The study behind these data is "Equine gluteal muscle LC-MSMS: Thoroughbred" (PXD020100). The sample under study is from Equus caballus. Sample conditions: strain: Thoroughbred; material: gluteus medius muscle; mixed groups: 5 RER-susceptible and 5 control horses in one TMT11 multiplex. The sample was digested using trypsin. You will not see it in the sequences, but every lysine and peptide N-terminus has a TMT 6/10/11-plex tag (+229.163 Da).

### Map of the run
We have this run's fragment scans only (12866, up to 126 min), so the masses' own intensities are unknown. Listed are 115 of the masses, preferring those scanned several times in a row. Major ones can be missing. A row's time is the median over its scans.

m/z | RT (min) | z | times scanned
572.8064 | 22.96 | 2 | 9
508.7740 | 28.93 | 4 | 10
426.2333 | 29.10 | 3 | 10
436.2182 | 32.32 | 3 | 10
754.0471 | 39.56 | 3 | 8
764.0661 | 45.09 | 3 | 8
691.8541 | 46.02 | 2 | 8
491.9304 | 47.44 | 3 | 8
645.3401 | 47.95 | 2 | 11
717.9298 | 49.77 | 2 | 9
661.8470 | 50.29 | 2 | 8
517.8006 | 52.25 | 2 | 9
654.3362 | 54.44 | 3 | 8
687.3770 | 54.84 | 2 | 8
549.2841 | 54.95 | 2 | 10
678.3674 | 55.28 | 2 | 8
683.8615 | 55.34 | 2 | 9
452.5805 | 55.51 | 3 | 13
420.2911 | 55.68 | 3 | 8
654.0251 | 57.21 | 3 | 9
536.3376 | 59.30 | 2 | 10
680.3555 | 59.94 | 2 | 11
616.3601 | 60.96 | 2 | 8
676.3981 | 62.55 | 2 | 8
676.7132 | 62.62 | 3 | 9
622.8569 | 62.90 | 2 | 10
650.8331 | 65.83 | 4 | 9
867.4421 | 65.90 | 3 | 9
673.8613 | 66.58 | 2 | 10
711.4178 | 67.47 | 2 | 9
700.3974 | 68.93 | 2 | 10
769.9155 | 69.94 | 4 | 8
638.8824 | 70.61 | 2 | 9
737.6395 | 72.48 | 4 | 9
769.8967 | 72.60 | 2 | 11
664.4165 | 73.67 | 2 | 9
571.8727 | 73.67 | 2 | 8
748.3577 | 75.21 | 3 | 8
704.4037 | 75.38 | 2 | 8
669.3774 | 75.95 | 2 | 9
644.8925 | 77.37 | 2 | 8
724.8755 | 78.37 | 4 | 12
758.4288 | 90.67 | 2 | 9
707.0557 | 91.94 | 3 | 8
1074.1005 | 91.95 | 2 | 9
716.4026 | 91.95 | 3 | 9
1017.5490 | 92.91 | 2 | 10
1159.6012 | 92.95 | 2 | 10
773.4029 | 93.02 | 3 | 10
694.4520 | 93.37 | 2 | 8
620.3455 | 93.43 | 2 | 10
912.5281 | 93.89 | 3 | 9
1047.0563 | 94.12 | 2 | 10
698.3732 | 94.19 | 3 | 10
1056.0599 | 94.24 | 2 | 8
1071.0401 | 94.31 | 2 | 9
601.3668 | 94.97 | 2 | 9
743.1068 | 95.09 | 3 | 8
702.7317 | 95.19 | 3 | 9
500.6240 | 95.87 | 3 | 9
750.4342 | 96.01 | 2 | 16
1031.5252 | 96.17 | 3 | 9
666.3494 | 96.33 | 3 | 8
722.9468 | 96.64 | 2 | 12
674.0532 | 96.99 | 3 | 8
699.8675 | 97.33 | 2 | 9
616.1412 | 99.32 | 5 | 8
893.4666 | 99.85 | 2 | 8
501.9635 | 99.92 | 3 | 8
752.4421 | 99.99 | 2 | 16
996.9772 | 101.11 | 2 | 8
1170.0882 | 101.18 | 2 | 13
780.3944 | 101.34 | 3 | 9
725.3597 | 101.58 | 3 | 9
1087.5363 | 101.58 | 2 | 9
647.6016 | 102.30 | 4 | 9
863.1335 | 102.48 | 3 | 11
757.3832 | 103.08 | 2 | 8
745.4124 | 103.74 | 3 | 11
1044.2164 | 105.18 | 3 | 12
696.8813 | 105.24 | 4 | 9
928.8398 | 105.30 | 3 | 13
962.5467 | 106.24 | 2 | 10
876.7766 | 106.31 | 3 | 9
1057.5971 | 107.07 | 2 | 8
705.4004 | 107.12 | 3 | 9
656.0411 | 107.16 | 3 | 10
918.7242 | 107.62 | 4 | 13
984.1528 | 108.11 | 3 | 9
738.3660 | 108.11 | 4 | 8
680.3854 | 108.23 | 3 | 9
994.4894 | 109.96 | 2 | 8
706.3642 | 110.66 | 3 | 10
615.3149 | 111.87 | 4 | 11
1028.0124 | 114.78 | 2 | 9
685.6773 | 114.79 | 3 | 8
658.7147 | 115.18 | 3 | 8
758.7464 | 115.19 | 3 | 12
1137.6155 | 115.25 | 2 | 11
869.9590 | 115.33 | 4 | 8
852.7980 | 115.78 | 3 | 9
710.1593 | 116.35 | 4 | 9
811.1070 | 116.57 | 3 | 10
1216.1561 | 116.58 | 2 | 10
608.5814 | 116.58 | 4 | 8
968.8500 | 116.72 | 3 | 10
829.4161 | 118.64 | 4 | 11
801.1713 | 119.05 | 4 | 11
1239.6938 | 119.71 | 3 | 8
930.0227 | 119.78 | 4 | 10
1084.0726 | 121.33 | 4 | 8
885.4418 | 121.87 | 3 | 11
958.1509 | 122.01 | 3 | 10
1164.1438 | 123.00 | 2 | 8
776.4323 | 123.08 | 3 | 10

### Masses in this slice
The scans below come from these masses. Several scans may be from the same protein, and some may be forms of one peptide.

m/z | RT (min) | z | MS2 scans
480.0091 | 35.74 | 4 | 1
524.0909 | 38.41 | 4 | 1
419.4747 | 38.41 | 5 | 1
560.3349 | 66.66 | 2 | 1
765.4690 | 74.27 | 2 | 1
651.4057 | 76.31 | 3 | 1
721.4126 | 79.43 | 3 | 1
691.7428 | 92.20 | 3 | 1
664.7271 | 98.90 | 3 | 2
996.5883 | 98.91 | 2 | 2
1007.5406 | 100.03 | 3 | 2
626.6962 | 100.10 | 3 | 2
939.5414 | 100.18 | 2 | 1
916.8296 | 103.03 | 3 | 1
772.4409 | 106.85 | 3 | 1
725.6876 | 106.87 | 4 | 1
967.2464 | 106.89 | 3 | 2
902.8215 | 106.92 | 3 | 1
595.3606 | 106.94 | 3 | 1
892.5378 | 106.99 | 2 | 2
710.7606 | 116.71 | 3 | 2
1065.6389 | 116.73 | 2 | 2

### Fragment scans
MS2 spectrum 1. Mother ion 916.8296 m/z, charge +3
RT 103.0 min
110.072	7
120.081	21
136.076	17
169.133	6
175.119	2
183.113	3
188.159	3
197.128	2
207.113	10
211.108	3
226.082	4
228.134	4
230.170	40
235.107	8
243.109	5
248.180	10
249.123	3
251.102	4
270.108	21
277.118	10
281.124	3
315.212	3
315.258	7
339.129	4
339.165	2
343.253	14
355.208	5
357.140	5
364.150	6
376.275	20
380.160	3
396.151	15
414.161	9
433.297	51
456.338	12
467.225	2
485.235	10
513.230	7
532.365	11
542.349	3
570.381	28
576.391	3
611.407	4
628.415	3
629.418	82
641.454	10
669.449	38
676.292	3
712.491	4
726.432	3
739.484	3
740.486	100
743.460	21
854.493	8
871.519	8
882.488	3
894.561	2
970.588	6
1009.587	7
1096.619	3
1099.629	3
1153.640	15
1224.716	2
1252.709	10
Assignment: IINVAPGDSGVYSFEVQNPVGK
Estimated probability: 0.99
What each peak is:
mz,ion
120.081,imm. F
136.076,imm. Y
169.133,int. PV-CO
197.128,int. PV
207.113,int. SF-CO
228.134,int. IN
230.170,whole tag
235.107,int. SF
243.109,int. QN
249.123,int. FE-CO
251.102,int. YS
270.108,int. PGD
277.118,int. FE
315.212,y4(2+)
315.258,a1
343.253,b1
357.140,int. PGDS
364.150,int. SFE
376.275,y1
414.161,int. PGDSG
433.297,y2
456.338,b2
513.230,int. PGDSGV
532.365,y3
570.381,b3
611.407,y4-H2O
629.418,y4
641.454,a4
669.449,b4
712.491,a5
726.432,y5-NH3
740.486,b5
743.460,y5
854.493,y6-NH3
871.519,y6
894.561,b7
970.588,y7
1009.587,b8
1096.619,b9
1099.629,y8
1153.640,b10
1224.716,a11
1252.709,b11

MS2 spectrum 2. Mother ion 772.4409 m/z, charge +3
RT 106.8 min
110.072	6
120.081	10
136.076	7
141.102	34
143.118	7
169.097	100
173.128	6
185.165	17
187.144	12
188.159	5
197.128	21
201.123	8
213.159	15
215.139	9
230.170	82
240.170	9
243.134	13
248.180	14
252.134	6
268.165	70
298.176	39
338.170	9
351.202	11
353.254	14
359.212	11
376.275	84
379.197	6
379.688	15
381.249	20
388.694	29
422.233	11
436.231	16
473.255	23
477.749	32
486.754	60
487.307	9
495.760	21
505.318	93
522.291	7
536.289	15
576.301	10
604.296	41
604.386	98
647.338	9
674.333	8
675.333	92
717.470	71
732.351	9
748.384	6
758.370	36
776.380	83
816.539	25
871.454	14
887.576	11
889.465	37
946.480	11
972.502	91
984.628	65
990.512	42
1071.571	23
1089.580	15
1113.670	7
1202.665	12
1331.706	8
Assignment: ENMATLTVLEPAVIVEK
Estimated probability: 0.99
What each peak is:
mz,ion
141.102,int. PA-CO
169.097,int. PA
173.128,int. TV-CO
185.165,int. VL-CO
187.144,int. TL-CO
197.128,int. TL-H2O
201.123,int. TV
213.159,int. VL
215.139,int. TL
230.170,whole tag
243.134,int. LE
268.165,int. PAV
359.212,b1
376.275,y1
381.249,int. PAVI
473.255,b2
487.307,y2-H2O
505.318,y2
576.301,a3
604.296,b3
604.386,y3
647.338,a4
675.333,b4
717.470,y4
748.384,a5
758.370,b5-H2O
776.380,b5
816.539,y5
871.454,b6-H2O
887.576,y6
889.465,b6
972.502,b7-H2O
984.628,y7
990.512,b7
1071.571,b8-H2O
1089.580,b8
1113.670,y8
1202.665,b9
1331.706,b10

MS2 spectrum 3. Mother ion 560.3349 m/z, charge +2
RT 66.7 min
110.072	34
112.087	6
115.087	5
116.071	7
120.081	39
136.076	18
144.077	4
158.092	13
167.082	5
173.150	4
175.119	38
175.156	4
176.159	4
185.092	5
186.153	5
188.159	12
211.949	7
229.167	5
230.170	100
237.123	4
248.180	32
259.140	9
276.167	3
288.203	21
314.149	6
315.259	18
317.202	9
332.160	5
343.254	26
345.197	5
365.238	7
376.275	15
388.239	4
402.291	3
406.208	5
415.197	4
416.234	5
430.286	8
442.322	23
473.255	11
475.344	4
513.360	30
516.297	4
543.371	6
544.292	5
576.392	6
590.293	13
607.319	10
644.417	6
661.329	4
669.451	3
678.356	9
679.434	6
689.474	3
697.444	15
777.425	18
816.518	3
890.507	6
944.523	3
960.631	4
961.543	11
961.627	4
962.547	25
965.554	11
Assignment: IVAPSFTR
Estimated probability: 0.99
What each peak is:
mz,ion
112.087,imm. R-NH3
120.081,imm. F
158.092,y1-NH3
175.119,y1
230.170,whole tag
259.140,y2-NH3
276.167,y2
314.149,int. PSF-H2O
315.259,a1
332.160,int. PSF
343.254,b1
406.208,y3-NH3
442.322,b2
513.360,b3
590.293,y5-NH3
607.319,y5
661.329,y6-NH3
669.451,a5
678.356,y6
679.434,b5-H2O
697.444,b5
777.425,y7

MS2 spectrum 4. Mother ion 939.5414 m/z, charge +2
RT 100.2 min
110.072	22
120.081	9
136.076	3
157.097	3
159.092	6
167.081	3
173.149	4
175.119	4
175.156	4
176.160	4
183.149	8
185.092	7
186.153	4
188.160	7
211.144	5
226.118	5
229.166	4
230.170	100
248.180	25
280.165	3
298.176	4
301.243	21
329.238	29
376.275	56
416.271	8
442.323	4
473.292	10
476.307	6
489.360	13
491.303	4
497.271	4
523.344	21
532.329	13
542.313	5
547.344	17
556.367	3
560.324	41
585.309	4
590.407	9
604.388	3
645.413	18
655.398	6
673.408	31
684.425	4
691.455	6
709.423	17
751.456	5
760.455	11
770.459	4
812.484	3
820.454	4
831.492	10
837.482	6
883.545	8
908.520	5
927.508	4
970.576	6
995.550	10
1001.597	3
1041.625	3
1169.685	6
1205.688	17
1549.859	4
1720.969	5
Assignment: VSGSLPISAQWFK
Estimated probability: 0.99
What each peak is:
mz,ion
120.081,imm. F
159.092,imm. W
183.149,int. LP-CO
211.144,int. LP
230.170,whole tag
280.165,int. SLP-H2O
298.176,int. SLP
301.243,a1
329.238,b1
376.275,y1
416.271,b2
473.292,b3
497.271,int. PISAQ
523.344,y2
532.329,a4
542.313,b4-H2O
560.324,b4
645.413,a5
655.398,b5-H2O
673.408,b5
709.423,y3
770.459,b6
820.454,y4-NH3
837.482,y4
883.545,b7
908.520,y5
970.576,b8
995.550,y6
1205.688,y8
1549.859,y12

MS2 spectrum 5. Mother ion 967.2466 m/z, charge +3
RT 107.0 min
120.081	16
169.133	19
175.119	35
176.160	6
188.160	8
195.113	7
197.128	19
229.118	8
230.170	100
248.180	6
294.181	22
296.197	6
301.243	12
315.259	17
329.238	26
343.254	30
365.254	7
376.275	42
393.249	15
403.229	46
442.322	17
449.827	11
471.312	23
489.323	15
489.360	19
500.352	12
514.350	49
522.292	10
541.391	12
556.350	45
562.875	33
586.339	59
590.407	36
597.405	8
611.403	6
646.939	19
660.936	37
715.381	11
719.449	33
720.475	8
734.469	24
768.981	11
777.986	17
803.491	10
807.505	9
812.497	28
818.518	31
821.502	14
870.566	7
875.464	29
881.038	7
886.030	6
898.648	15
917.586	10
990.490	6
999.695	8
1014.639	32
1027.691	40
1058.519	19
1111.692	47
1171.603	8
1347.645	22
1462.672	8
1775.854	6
Assignment: VIVKEPPVFSSFPPVVETLK
Estimated probability: 0.99
What each peak is:
mz,ion
120.081,imm. F
169.133,int. PV-CO
195.113,int. PP
197.128,int. PV
229.118,int. VE
230.170,whole tag
294.181,int. PPV
296.197,int. PVV
301.243,a1
329.238,b1
376.275,y1
393.249,int. PPVV
442.322,b2
449.827,b4(2+)
489.360,y2
514.350,b5(2+)
522.292,int. PPVVE
541.391,b3
556.350,y8(2+)
562.875,b6(2+)
590.407,y3
611.403,b7(2+)
660.936,b8(2+)
719.449,y4
734.469,b9(2+)
768.981,b10-H2O(2+)
777.986,b10(2+)
812.497,b11-H2O(2+)
818.518,y5
821.502,b11(2+)
886.030,b12-H2O(2+)
898.648,b4
917.586,y6
999.695,a5
1014.639,y7
1027.691,b5
1111.692,y8

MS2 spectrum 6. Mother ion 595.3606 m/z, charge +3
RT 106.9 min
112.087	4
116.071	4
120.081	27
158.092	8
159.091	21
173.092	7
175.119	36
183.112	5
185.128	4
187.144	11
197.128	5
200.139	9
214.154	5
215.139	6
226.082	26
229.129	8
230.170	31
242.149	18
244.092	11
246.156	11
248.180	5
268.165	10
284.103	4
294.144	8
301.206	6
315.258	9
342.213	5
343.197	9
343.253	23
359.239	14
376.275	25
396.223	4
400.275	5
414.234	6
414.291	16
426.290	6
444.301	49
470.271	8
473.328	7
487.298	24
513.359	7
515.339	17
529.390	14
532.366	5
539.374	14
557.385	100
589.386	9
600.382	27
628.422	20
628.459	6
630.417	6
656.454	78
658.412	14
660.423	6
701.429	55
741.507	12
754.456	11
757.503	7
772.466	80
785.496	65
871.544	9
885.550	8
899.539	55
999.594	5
Assignment: ITLVENIATLQIAR
Estimated probability: 0.99
What each peak is:
mz,ion
112.087,imm. R-NH3
158.092,y1-NH3
173.092,int. AT
175.119,y1
185.128,int. IA
187.144,int. TL-CO
197.128,int. TL-H2O
214.154,int. LQ-CO
215.139,int. TL
226.082,int. EN-H2O
229.129,y2-NH3
230.170,whole tag
242.149,int. LQ
244.092,int. EN
246.156,y2
315.258,a1
342.213,y3-NH3
343.197,int. TLQ
343.253,b1
359.239,y3
414.234,int. ATLQ
426.290,b2-H2O
444.301,b2
470.271,y4-NH3
487.298,y4
529.390,a3
539.374,b3-H2O
557.385,b3
600.382,y5
628.459,a4
656.454,b4
701.429,y6
754.456,y7-H2O
757.503,a5
772.466,y7
785.496,b5
871.544,a6
885.550,y8
899.539,b6
999.594,y9

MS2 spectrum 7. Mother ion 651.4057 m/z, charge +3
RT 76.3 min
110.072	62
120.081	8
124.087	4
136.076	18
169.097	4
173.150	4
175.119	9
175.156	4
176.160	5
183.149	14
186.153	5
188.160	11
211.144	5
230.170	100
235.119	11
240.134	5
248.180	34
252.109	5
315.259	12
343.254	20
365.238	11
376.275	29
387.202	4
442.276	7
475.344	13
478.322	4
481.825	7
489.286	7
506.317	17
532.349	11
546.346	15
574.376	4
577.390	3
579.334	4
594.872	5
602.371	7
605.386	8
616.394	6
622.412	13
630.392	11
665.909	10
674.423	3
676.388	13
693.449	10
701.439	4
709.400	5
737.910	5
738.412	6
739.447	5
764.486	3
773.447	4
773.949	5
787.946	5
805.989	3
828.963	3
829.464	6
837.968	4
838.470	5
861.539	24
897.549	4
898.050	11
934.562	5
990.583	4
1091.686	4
Assignment: LYVKEPAAFVK
Estimated probability: 0.99
What each peak is:
mz,ion
120.081,imm. F
136.076,imm. Y
230.170,whole tag
240.134,int. PAA
315.259,a1
343.254,b1
376.275,y1
387.202,int. PAAF
475.344,y2
478.322,a2
481.825,b4(2+)
506.317,b2
546.346,b5(2+)
577.390,a3
594.872,b6(2+)
605.386,b3
622.412,y3
630.392,b7(2+)
665.909,b8(2+)
674.423,y8(2+)
693.449,y4
739.447,b9(2+)
764.486,y5
861.539,y6
990.583,y7
1091.686,b5

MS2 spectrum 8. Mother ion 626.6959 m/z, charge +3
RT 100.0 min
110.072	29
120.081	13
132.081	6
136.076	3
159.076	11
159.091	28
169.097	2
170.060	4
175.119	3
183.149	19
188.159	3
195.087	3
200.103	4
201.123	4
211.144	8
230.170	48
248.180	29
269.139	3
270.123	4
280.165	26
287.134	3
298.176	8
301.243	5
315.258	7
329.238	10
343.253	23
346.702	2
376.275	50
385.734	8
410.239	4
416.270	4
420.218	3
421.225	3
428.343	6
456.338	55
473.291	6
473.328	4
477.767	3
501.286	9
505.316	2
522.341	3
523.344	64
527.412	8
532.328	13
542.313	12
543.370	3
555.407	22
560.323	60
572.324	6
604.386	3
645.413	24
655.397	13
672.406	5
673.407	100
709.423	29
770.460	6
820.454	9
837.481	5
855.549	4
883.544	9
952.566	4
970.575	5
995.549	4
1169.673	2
Same neutral mass as scan 4, at another charge and at about the same time. Recurring here: scan 4's b6, b7, b8, y1, y2, y3, y4 and y6.
Assignment: VSGSLPISAQWFK
Estimated probability: 0.99
What each peak is:
mz,ion
120.081,imm. F
159.076,int. SA
159.091,imm. W
183.149,int. LP-CO
200.103,int. AQ
201.123,int. SL
211.144,int. LP
230.170,whole tag
280.165,int. SLP-H2O
287.134,int. SAQ
298.176,int. SLP
301.243,a1
329.238,b1
346.702,y3-NH3(2+)
376.275,y1
416.270,b2
473.291,b3
523.344,y2
532.328,a4
542.313,b4-H2O
560.323,b4
645.413,a5
655.397,b5-H2O
673.407,b5
709.423,y3
770.460,b6
820.454,y4-NH3
837.481,y4
855.549,a7
883.544,b7
952.566,b8-H2O
970.575,b8
995.549,y6
1169.673,b10

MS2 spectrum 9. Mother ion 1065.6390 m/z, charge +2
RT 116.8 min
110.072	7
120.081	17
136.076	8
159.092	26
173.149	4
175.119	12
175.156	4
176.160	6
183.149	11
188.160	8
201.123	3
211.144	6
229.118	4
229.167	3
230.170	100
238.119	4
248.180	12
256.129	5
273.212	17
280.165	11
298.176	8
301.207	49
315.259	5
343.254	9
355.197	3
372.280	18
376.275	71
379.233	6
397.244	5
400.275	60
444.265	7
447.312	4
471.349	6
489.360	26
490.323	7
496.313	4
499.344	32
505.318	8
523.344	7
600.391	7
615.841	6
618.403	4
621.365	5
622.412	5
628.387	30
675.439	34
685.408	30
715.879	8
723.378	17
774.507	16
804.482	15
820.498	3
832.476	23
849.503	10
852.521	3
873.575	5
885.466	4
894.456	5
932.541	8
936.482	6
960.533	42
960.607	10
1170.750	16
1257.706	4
Assignment: AVVEGFQPISVVWLK
Estimated probability: 0.99
What each peak is:
mz,ion
120.081,imm. F
159.092,imm. W
183.149,int. PI-CO
201.123,int. IS
211.144,int. PI
229.118,int. VE
230.170,whole tag
273.212,a1
280.165,int. PIS-H2O
298.176,int. PIS
301.207,b1
372.280,a2
376.275,y1
397.244,int. PISV
400.275,b2
471.349,a3
489.360,y2
496.313,int. PISVV
499.344,b3
600.391,a4
628.387,b4
675.439,y3
685.408,b5
774.507,y4
804.482,a6
832.476,b6
873.575,y5
932.541,a7
960.533,b7
960.607,y6
1170.750,y8
1257.706,b10

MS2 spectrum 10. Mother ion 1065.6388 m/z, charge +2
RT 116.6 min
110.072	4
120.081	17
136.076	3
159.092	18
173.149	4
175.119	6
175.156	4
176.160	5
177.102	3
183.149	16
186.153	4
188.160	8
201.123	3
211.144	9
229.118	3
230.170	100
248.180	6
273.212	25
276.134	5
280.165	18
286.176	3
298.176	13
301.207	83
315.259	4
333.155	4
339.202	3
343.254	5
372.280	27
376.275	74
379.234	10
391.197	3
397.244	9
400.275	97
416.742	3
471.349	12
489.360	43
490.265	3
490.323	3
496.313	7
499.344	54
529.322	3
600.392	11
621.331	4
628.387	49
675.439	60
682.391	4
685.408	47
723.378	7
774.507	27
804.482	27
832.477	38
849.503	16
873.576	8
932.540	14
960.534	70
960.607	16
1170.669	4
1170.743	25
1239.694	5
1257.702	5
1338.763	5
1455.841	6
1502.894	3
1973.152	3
Same precursor as scan 9 and at about the same time. The peaks in common include scan 9's b10, y1, y2, y3, y4, y5, y6 and y8.
Assignment: AVVEGFQPISVVWLK
Estimated probability: 0.99
What each peak is:
mz,ion
120.081,imm. F
159.092,imm. W
183.149,int. PI-CO
201.123,int. IS
211.144,int. PI
229.118,int. VE
230.170,whole tag
273.212,a1
276.134,int. FQ
280.165,int. PIS-H2O
286.176,int. SVV
298.176,int. PIS
301.207,b1
333.155,int. GFQ
339.202,int. QPI
372.280,a2
376.275,y1
397.244,int. PISV
400.275,b2
471.349,a3
489.360,y2
496.313,int. PISVV
499.344,b3
600.392,a4
628.387,b4
675.439,y3
682.391,int. PISVVW
685.408,b5
774.507,y4
804.482,a6
832.477,b6
873.576,y5
932.540,a7
960.534,b7
960.607,y6
1170.669,b9
1170.743,y8
1239.694,b10-H2O
1257.702,b10
1338.763,b11-H2O
1455.841,b12
1502.894,y11

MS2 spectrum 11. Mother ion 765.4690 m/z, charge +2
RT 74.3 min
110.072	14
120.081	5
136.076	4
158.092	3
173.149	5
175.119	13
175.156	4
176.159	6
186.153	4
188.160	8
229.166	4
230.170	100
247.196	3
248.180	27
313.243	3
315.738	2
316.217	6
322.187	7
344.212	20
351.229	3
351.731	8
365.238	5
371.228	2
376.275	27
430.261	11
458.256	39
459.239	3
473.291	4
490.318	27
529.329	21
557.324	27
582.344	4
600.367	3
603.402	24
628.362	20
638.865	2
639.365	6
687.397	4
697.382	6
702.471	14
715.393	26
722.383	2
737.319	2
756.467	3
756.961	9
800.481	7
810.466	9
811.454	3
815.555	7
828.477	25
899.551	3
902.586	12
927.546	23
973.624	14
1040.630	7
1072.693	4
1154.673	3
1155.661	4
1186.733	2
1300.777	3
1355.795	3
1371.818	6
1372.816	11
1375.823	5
Assignment: NNVASLVINK
Estimated probability: 0.99
What each peak is:
mz,ion
230.170,whole tag
316.217,a1
344.212,b1
371.228,int. VASL
376.275,y1
430.261,a2
458.256,b2
473.291,y2-NH3
490.318,y2
529.329,a3
557.324,b3
600.367,a4
603.402,y3
628.362,b4
687.397,a5
697.382,b5-H2O
702.471,y4
715.393,b5
756.467,parent-H2O(2+)
756.961,parent-NH3(2+)
800.481,a6
810.466,b6-H2O
811.454,b6-NH3
815.555,y5
828.477,b6
899.551,a7
902.586,y6
927.546,b7
973.624,y7
1040.630,b8
1072.693,y8
1154.673,b9
1186.733,y9

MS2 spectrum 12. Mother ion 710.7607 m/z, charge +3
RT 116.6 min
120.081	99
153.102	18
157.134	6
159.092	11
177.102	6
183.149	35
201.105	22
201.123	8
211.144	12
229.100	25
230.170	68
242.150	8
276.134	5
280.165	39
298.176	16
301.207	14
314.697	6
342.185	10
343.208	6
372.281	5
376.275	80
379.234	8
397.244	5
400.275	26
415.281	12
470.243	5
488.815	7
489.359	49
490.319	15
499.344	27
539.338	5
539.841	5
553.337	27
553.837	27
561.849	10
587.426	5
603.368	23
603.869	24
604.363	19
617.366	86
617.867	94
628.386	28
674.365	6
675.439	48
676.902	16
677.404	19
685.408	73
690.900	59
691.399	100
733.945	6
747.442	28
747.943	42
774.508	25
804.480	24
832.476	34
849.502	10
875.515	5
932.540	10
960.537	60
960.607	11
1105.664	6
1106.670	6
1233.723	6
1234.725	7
Same neutral mass as scan 10, at another charge and at about the same time. Shared peaks include that scan's b5, b6, b7, y1, y2, y3, y4 and y6.
Assignment: AVVEGFQPISVVWLK
Estimated probability: 0.99
What each peak is:
mz,ion
120.081,imm. F
159.092,imm. W
230.170,whole tag
280.165,int. PIS-H2O
298.176,int. PIS
301.207,b1
372.281,a2
376.275,y1
397.244,int. PISV
400.275,b2
489.359,y2
499.344,b3
628.386,b4
675.439,y3
685.408,b5
774.508,y4
832.476,b6
932.540,a7
960.537,b7
960.607,y6
Further peaks fit a co-eluting peptide: KIEFEQFLPMLQAISNNK (4+), giving y2 490.319, y3 604.363, y5 804.480, y6 875.515, b5 1105.664, b6 1233.723

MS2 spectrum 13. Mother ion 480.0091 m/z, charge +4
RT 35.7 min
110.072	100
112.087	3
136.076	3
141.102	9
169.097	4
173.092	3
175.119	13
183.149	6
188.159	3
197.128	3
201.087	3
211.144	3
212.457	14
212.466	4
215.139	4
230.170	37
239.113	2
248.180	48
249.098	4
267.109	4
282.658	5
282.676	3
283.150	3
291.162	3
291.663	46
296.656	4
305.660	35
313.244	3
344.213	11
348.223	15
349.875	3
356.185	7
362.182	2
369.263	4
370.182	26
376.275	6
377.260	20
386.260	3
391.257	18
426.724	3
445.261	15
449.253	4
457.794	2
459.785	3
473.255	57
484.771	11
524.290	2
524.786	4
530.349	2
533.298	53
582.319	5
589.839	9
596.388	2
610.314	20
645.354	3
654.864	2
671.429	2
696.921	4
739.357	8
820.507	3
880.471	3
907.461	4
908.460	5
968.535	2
Assignment: NEHELPASDKYR
Estimated probability: 0.99
What each peak is:
mz,ion
110.072,imm. H
112.087,imm. R-NH3
136.076,imm. Y
141.102,int. PA-CO
169.097,int. PA
175.119,y1
183.149,int. LP-CO
211.144,int. LP
230.170,whole tag
239.113,int. EH-CO
249.098,int. EH-H2O
267.109,int. EH
296.656,b3-H2O(2+)
305.660,b3(2+)
344.213,b1
348.223,y3(2+)
370.182,b4(2+)
426.724,b5(2+)
445.261,a2
449.253,y5(2+)
473.255,b2
484.771,y6(2+)
524.290,y7-H2O(2+)
524.786,y7-NH3(2+)
533.298,y7(2+)
582.319,a3
589.839,y8(2+)
610.314,b3
645.354,y9-H2O(2+)
739.357,b4
880.471,y5-NH3
968.535,y6

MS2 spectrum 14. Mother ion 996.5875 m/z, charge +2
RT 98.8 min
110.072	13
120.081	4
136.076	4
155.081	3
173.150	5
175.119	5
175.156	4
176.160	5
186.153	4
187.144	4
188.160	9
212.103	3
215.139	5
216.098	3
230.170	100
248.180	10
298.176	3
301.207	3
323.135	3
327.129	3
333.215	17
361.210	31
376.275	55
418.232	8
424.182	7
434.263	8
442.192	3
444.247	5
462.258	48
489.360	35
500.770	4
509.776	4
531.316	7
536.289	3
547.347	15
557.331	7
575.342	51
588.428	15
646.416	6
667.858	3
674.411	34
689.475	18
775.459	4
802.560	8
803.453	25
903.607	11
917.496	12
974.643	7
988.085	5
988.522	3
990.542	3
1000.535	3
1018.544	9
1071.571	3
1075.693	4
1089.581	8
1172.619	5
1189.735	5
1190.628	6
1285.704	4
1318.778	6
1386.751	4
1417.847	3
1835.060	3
Assignment: MTLVENTATLTVLK
Estimated probability: 0.99
What each peak is:
mz,ion
187.144,int. TL-CO
215.139,int. TL
216.098,int. NT
230.170,whole tag
333.215,a1
361.210,b1
376.275,y1
434.263,a2
444.247,b2-H2O
462.258,b2
489.360,y2
547.347,a3
557.331,b3-H2O
575.342,b3
588.428,y3
646.416,a4
674.411,b4
689.475,y4
775.459,a5
802.560,y5
803.453,b5
903.607,y6
917.496,b6
974.643,y7
988.085,parent-NH3(2+)
990.542,a7
1000.535,b7-H2O
1018.544,b7
1071.571,b8-H2O
1075.693,y8
1089.581,b8
1172.619,b9-H2O
1189.735,y9
1190.628,b9
1285.704,b10-H2O
1318.778,y10
1386.751,b11-H2O
1417.847,y11

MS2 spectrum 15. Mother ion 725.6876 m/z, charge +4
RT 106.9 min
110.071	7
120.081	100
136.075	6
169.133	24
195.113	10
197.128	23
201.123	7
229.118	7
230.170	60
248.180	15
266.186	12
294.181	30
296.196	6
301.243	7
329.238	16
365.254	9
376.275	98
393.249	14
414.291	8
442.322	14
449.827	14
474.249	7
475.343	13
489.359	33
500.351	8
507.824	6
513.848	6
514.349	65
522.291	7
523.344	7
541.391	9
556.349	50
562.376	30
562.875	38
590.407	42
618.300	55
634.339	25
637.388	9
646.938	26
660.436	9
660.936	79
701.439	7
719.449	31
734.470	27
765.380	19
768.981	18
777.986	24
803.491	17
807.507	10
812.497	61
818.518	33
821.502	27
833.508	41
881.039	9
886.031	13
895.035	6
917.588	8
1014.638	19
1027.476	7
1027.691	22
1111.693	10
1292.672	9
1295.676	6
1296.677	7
The same neutral mass as scan 5, in a different charge state and at about the same time. Shared peaks include that scan's y2, y3, y4, y5, y6, y7, y8 and y8(2+).
Assignment: VIVKEPPVFSSFPPVVETLK
Estimated probability: 0.99
What each peak is:
mz,ion
120.081,imm. F
169.133,int. PV-CO
195.113,int. PP
197.128,int. PV
201.123,int. VE-CO
229.118,int. VE
230.170,whole tag
294.181,int. PPV
296.196,int. PVV
301.243,a1
329.238,b1
376.275,y1
393.249,int. PPVV
442.322,b2
449.827,b4(2+)
489.359,y2
507.824,y7(2+)
514.349,b5(2+)
522.291,int. PPVVE
541.391,b3
556.349,y8(2+)
562.875,b6(2+)
590.407,y3
660.936,b8(2+)
701.439,y4-H2O
719.449,y4
734.470,b9(2+)
768.981,b10-H2O(2+)
777.986,b10(2+)
812.497,b11-H2O(2+)
818.518,y5
821.502,b11(2+)
886.031,b12-H2O(2+)
895.035,b12(2+)
917.588,y6
1014.638,y7
1027.691,b5
1111.693,y8

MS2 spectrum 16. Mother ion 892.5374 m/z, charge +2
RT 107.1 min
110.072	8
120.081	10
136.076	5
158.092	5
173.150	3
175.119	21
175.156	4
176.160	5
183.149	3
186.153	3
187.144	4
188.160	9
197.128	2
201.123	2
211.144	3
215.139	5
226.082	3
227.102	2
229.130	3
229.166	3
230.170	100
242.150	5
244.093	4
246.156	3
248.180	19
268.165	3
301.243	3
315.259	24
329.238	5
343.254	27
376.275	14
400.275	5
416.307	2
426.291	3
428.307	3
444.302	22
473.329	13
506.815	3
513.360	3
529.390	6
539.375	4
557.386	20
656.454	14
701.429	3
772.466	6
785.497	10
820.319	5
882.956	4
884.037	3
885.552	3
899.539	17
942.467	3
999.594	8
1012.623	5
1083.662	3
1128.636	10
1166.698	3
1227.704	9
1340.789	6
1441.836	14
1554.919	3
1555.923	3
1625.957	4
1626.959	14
The same neutral mass as scan 6, at another charge and at about the same time. The peaks in common include scan 6's b5, b6, y1, y2, y6, y7, y8 and y9.
Assignment: ITLVENIATLQIAR
Estimated probability: 0.99
What each peak is:
mz,ion
158.092,y1-NH3
175.119,y1
187.144,int. TL-CO
197.128,int. TL-H2O
215.139,int. TL
226.082,int. EN-H2O
229.130,y2-NH3
230.170,whole tag
242.150,int. LQ
244.093,int. EN
246.156,y2
315.259,a1
343.254,b1
416.307,a2
426.291,b2-H2O
444.302,b2
529.390,a3
539.375,b3-H2O
557.386,b3
656.454,b4
701.429,y6
772.466,y7
785.497,b5
884.037,parent-NH3(2+)
885.552,y8
899.539,b6
999.594,y9
1012.623,b7
1083.662,b8
1128.636,y10
1166.698,b9-H2O
1227.704,y11
1340.789,y12
1441.836,y13

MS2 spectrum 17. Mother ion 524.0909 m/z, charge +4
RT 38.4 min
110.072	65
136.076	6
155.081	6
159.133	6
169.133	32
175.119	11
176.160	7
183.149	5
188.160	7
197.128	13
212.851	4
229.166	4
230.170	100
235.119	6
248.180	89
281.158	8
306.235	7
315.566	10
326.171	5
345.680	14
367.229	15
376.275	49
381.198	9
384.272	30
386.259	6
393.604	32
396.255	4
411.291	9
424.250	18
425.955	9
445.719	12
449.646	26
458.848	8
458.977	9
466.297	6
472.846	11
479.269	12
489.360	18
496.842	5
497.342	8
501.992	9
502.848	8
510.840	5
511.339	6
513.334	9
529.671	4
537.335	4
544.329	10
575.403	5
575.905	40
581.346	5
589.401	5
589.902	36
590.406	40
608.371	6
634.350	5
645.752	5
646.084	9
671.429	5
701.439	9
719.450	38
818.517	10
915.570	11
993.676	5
Assignment: KKPHPVETLK
Estimated probability: 0.99
What each peak is:
mz,ion
110.072,imm. H
230.170,whole tag
315.566,b2(3+)
326.171,int. PVE
376.275,y1
393.604,b4(3+)
425.955,b5(3+)
458.977,b6(3+)
472.846,b2(2+)
489.360,y2
501.992,b7(3+)
589.902,b4(2+)
590.406,y3
701.439,y4-H2O
719.450,y4
818.517,y5
915.570,y6

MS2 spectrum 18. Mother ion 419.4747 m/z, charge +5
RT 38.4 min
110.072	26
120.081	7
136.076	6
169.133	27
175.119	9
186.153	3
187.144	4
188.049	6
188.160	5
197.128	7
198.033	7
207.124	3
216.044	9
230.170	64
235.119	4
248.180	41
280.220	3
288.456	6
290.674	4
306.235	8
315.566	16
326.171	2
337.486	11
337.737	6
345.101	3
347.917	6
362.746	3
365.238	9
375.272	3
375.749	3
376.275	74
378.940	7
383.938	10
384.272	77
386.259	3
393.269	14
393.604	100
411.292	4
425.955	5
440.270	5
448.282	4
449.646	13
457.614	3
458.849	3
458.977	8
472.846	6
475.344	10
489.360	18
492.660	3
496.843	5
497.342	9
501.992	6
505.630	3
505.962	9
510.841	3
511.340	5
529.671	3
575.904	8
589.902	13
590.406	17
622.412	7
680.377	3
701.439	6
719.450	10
Same neutral mass as scan 17, in a different charge state and at about the same time. Recurring here: that scan's b4(3+), b5(3+), b6(3+), b7(3+), y1, y2, y3 and y4.
Assignment: KKPHPVETLK
Estimated probability: 0.99
What each peak is:
mz,ion
110.072,imm. H
230.170,whole tag
315.566,b2(3+)
326.171,int. PVE
347.917,b3(3+)
376.275,y1
393.604,b4(3+)
425.955,b5(3+)
458.977,b6(3+)
472.846,b2(2+)
489.360,y2
501.992,b7(3+)
589.902,b4(2+)
590.406,y3
701.439,y4-H2O
719.450,y4

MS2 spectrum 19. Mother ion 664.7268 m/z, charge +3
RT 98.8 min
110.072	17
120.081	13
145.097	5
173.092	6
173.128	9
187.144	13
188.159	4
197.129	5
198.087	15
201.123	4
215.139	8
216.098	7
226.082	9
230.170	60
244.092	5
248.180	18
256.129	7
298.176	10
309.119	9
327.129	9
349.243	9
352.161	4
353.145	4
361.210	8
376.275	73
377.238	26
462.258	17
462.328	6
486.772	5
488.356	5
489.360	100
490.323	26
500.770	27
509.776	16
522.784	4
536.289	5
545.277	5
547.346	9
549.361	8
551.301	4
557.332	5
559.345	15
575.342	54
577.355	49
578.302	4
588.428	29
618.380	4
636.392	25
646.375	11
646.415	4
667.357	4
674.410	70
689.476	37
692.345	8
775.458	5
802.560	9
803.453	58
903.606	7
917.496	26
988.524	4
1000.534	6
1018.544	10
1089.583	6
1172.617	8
The same neutral mass as scan 14, at another charge and at about the same time. The peaks in common include scan 14's b7, b8, y1, y2, y3, y4, y5 and y6.
Assignment: MTLVENTATLTVLK
Estimated probability: 0.99
What each peak is:
mz,ion
145.097,int. TA-CO
173.092,int. TA
173.128,int. TV-CO
187.144,int. TL-CO
197.129,int. TL-H2O
198.087,int. NT-H2O
201.123,int. TV
215.139,int. TL
216.098,int. NT
226.082,int. EN-H2O
230.170,whole tag
244.092,int. EN
361.210,b1
376.275,y1
462.258,b2
489.360,y2
547.346,a3
557.332,b3-H2O
575.342,b3
588.428,y3
646.415,a4
674.410,b4
689.476,y4
775.458,a5
802.560,y5
803.453,b5
903.606,y6
917.496,b6
1000.534,b7-H2O
1018.544,b7
1089.583,b8
1172.617,b9-H2O

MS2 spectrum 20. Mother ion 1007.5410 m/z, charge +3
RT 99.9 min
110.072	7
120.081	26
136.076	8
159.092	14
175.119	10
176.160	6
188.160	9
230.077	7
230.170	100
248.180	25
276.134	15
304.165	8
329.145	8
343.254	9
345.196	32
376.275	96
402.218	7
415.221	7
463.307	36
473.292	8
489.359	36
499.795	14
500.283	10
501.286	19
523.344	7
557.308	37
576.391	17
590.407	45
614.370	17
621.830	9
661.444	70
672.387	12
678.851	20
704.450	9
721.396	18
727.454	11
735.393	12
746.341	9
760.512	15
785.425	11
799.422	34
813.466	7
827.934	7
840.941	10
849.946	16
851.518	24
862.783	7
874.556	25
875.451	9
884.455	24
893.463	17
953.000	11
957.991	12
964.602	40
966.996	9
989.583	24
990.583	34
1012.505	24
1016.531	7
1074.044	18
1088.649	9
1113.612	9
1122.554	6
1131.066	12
Assignment: DGVLLRDDENLQTSFVDNVATLK
Estimated probability: 0.99
What each peak is:
mz,ion
120.081,imm. F
230.077,int. DN
230.170,whole tag
329.145,int. VDN
345.196,b1
376.275,y1
402.218,b2
473.292,a3
489.359,y2
499.795,b7(2+)
501.286,b3
557.308,b8(2+)
590.407,y3
614.370,b4
621.830,b9(2+)
661.444,y4
678.851,b10(2+)
727.454,b5
735.393,b11(2+)
760.512,y5
799.422,b12(2+)
840.941,b13-H2O(2+)
849.946,b13(2+)
874.556,y6
884.455,b14-H2O(2+)
893.463,b14(2+)
957.991,b15-H2O(2+)
966.996,b15(2+)
989.583,y7
1016.531,b16(2+)
1074.044,b17(2+)
1088.649,y8
1113.612,b8
1122.554,b18-NH3(2+)
1131.066,b18(2+)

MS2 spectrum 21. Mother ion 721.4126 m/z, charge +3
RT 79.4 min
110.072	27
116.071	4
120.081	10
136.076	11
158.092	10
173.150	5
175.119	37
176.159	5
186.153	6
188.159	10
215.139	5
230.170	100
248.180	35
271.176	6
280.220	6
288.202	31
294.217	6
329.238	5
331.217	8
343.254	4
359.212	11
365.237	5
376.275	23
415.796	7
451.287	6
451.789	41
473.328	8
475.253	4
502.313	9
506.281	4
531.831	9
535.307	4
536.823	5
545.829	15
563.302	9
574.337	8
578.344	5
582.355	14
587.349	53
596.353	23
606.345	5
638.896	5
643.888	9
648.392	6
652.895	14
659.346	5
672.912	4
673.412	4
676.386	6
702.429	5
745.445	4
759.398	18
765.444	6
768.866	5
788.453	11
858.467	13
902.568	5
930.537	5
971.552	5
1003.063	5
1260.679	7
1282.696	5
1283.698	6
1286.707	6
Assignment: KLSDTSTLVGDAVELR
Estimated probability: 0.99
What each peak is:
mz,ion
158.092,y1-NH3
175.119,y1
215.139,int. TL
230.170,whole tag
271.176,y2-NH3
288.202,y2
294.217,b1(2+)
451.789,b4(2+)
502.313,b5(2+)
536.823,b6-H2O(2+)
545.829,b6(2+)
587.349,y5
596.353,b7(2+)
643.888,b8-H2O(2+)
652.895,b8(2+)
702.429,b9(2+)
759.398,y7
788.453,b11(2+)
858.467,y8
902.568,b4
971.552,y9
1260.679,y12

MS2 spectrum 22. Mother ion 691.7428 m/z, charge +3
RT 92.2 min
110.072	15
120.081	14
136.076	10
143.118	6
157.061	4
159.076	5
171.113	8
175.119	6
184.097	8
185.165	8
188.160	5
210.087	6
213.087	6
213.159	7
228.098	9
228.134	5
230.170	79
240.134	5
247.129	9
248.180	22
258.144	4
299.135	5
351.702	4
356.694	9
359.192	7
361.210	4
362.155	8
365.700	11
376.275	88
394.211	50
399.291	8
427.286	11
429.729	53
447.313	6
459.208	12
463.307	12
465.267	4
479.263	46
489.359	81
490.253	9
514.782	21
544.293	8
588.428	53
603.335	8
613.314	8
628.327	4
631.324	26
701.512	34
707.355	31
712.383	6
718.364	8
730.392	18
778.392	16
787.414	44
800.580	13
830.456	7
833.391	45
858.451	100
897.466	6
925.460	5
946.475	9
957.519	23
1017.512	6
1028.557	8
Assignment: AENSVGAVASSAVLVIK
Estimated probability: 0.99
What each peak is:
mz,ion
143.118,int. AV-CO
159.076,int. AS
171.113,int. AV
185.165,int. VL-CO
213.159,int. VL
228.134,int. VGA
230.170,whole tag
240.134,int. VAS-H2O
258.144,int. VAS
376.275,y1
489.359,y2
544.293,b3
588.428,y3
613.314,b4-H2O
631.324,b4
701.512,y4
712.383,b5-H2O
730.392,b5
787.414,b6
800.580,y5
830.456,a7
858.451,b7
957.519,b8
1028.557,b9

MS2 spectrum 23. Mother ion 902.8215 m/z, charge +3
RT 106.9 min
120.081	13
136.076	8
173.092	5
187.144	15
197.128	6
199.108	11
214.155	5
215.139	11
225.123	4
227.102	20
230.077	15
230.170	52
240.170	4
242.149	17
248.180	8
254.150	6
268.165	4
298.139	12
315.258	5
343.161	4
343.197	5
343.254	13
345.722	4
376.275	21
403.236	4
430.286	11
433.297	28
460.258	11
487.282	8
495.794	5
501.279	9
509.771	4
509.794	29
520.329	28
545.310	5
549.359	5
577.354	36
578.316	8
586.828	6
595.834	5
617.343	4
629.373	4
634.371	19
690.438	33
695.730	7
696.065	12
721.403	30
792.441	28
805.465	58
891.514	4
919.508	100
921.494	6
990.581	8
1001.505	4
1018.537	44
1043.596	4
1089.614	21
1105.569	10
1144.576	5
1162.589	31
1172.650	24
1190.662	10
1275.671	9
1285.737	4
Assignment: ISFIDNVATLQLGSPEASNSGK
Estimated probability: 0.99
What each peak is:
mz,ion
120.081,imm. F
173.092,int. AT
187.144,int. TL-CO
197.128,int. TL-H2O
199.108,int. PE-CO
214.155,int. LQ-CO
215.139,int. TL
227.102,int. PE
230.077,int. DN
230.170,whole tag
242.149,int. LQ
298.139,int. PEA
315.258,a1
343.161,int. IDN
343.197,int. TLQ
343.254,b1
376.275,y1
430.286,b2
433.297,y2
509.771,y8(2+)
520.329,y3
549.359,a3
577.354,b3
617.343,y4-NH3
634.371,y4
690.438,b4
721.403,y5
792.441,y6
805.465,b5
891.514,a6
919.508,b6
1001.505,y8-NH3
1018.537,y8
1089.614,b8
1105.569,y9
1144.576,y10-H2O
1162.589,y10
1172.650,b9-H2O
1190.662,b9
1275.671,y11
1285.737,b10-H2O

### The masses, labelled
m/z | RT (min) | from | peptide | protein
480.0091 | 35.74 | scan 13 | NEHELPASDKYR | TTN
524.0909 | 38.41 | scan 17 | KKPHPVETLK | TTN
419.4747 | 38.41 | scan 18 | KKPHPVETLK | TTN
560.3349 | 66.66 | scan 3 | IVAPSFTR | TTN
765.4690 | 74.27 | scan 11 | NNVASLVINK | TTN
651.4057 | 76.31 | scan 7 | LYVKEPAAFVK | TTN
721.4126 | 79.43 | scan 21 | KLSDTSTLVGDAVELR | TTN
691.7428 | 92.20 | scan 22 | AENSVGAVASSAVLVIK | TTN
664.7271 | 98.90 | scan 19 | MTLVENTATLTVLK | TTN
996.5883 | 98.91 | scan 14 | MTLVENTATLTVLK | TTN
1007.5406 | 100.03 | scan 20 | DGVLLRDDENLQTSFVDNVATLK | TTN
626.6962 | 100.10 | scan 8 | VSGSLPISAQWFK | TTN
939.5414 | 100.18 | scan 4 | VSGSLPISAQWFK | TTN
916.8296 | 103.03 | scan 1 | IINVAPGDSGVYSFEVQNPVGK | TTN
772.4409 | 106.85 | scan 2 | ENMATLTVLEPAVIVEK | TTN
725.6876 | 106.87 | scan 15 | VIVKEPPVFSSFPPVVETLK | TTN
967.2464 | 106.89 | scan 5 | VIVKEPPVFSSFPPVVETLK | TTN
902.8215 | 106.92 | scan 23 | ISFIDNVATLQLGSPEASNSGK | TTN
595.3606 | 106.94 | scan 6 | ITLVENIATLQIAR | TTN
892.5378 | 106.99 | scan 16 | ITLVENIATLQIAR | TTN
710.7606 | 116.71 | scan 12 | AVVEGFQPISVVWLK | TTN
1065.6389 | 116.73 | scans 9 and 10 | AVVEGFQPISVVWLK | TTN

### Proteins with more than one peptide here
- Scans 1, 2, 3, 4, 5, 6, 7, 8, 9, 10, 11, 12, 13, 14, 15, 16, 17, 18, 19, 20, 21, 22 and 23: 16 peptides of Titin (TTN, A0A5F5PKC5). These scans cover residues 5119-5131, 5319-5330, 5370-5389, 5518-5531, 5552-5568, 5839-5849, 6070-6092, 6415-6445, 6459-6480, 6931-6940, 6953-6969, 7119-7132, 7262-7271, 7504-7525 and 7538-7545 of its 34359 residues.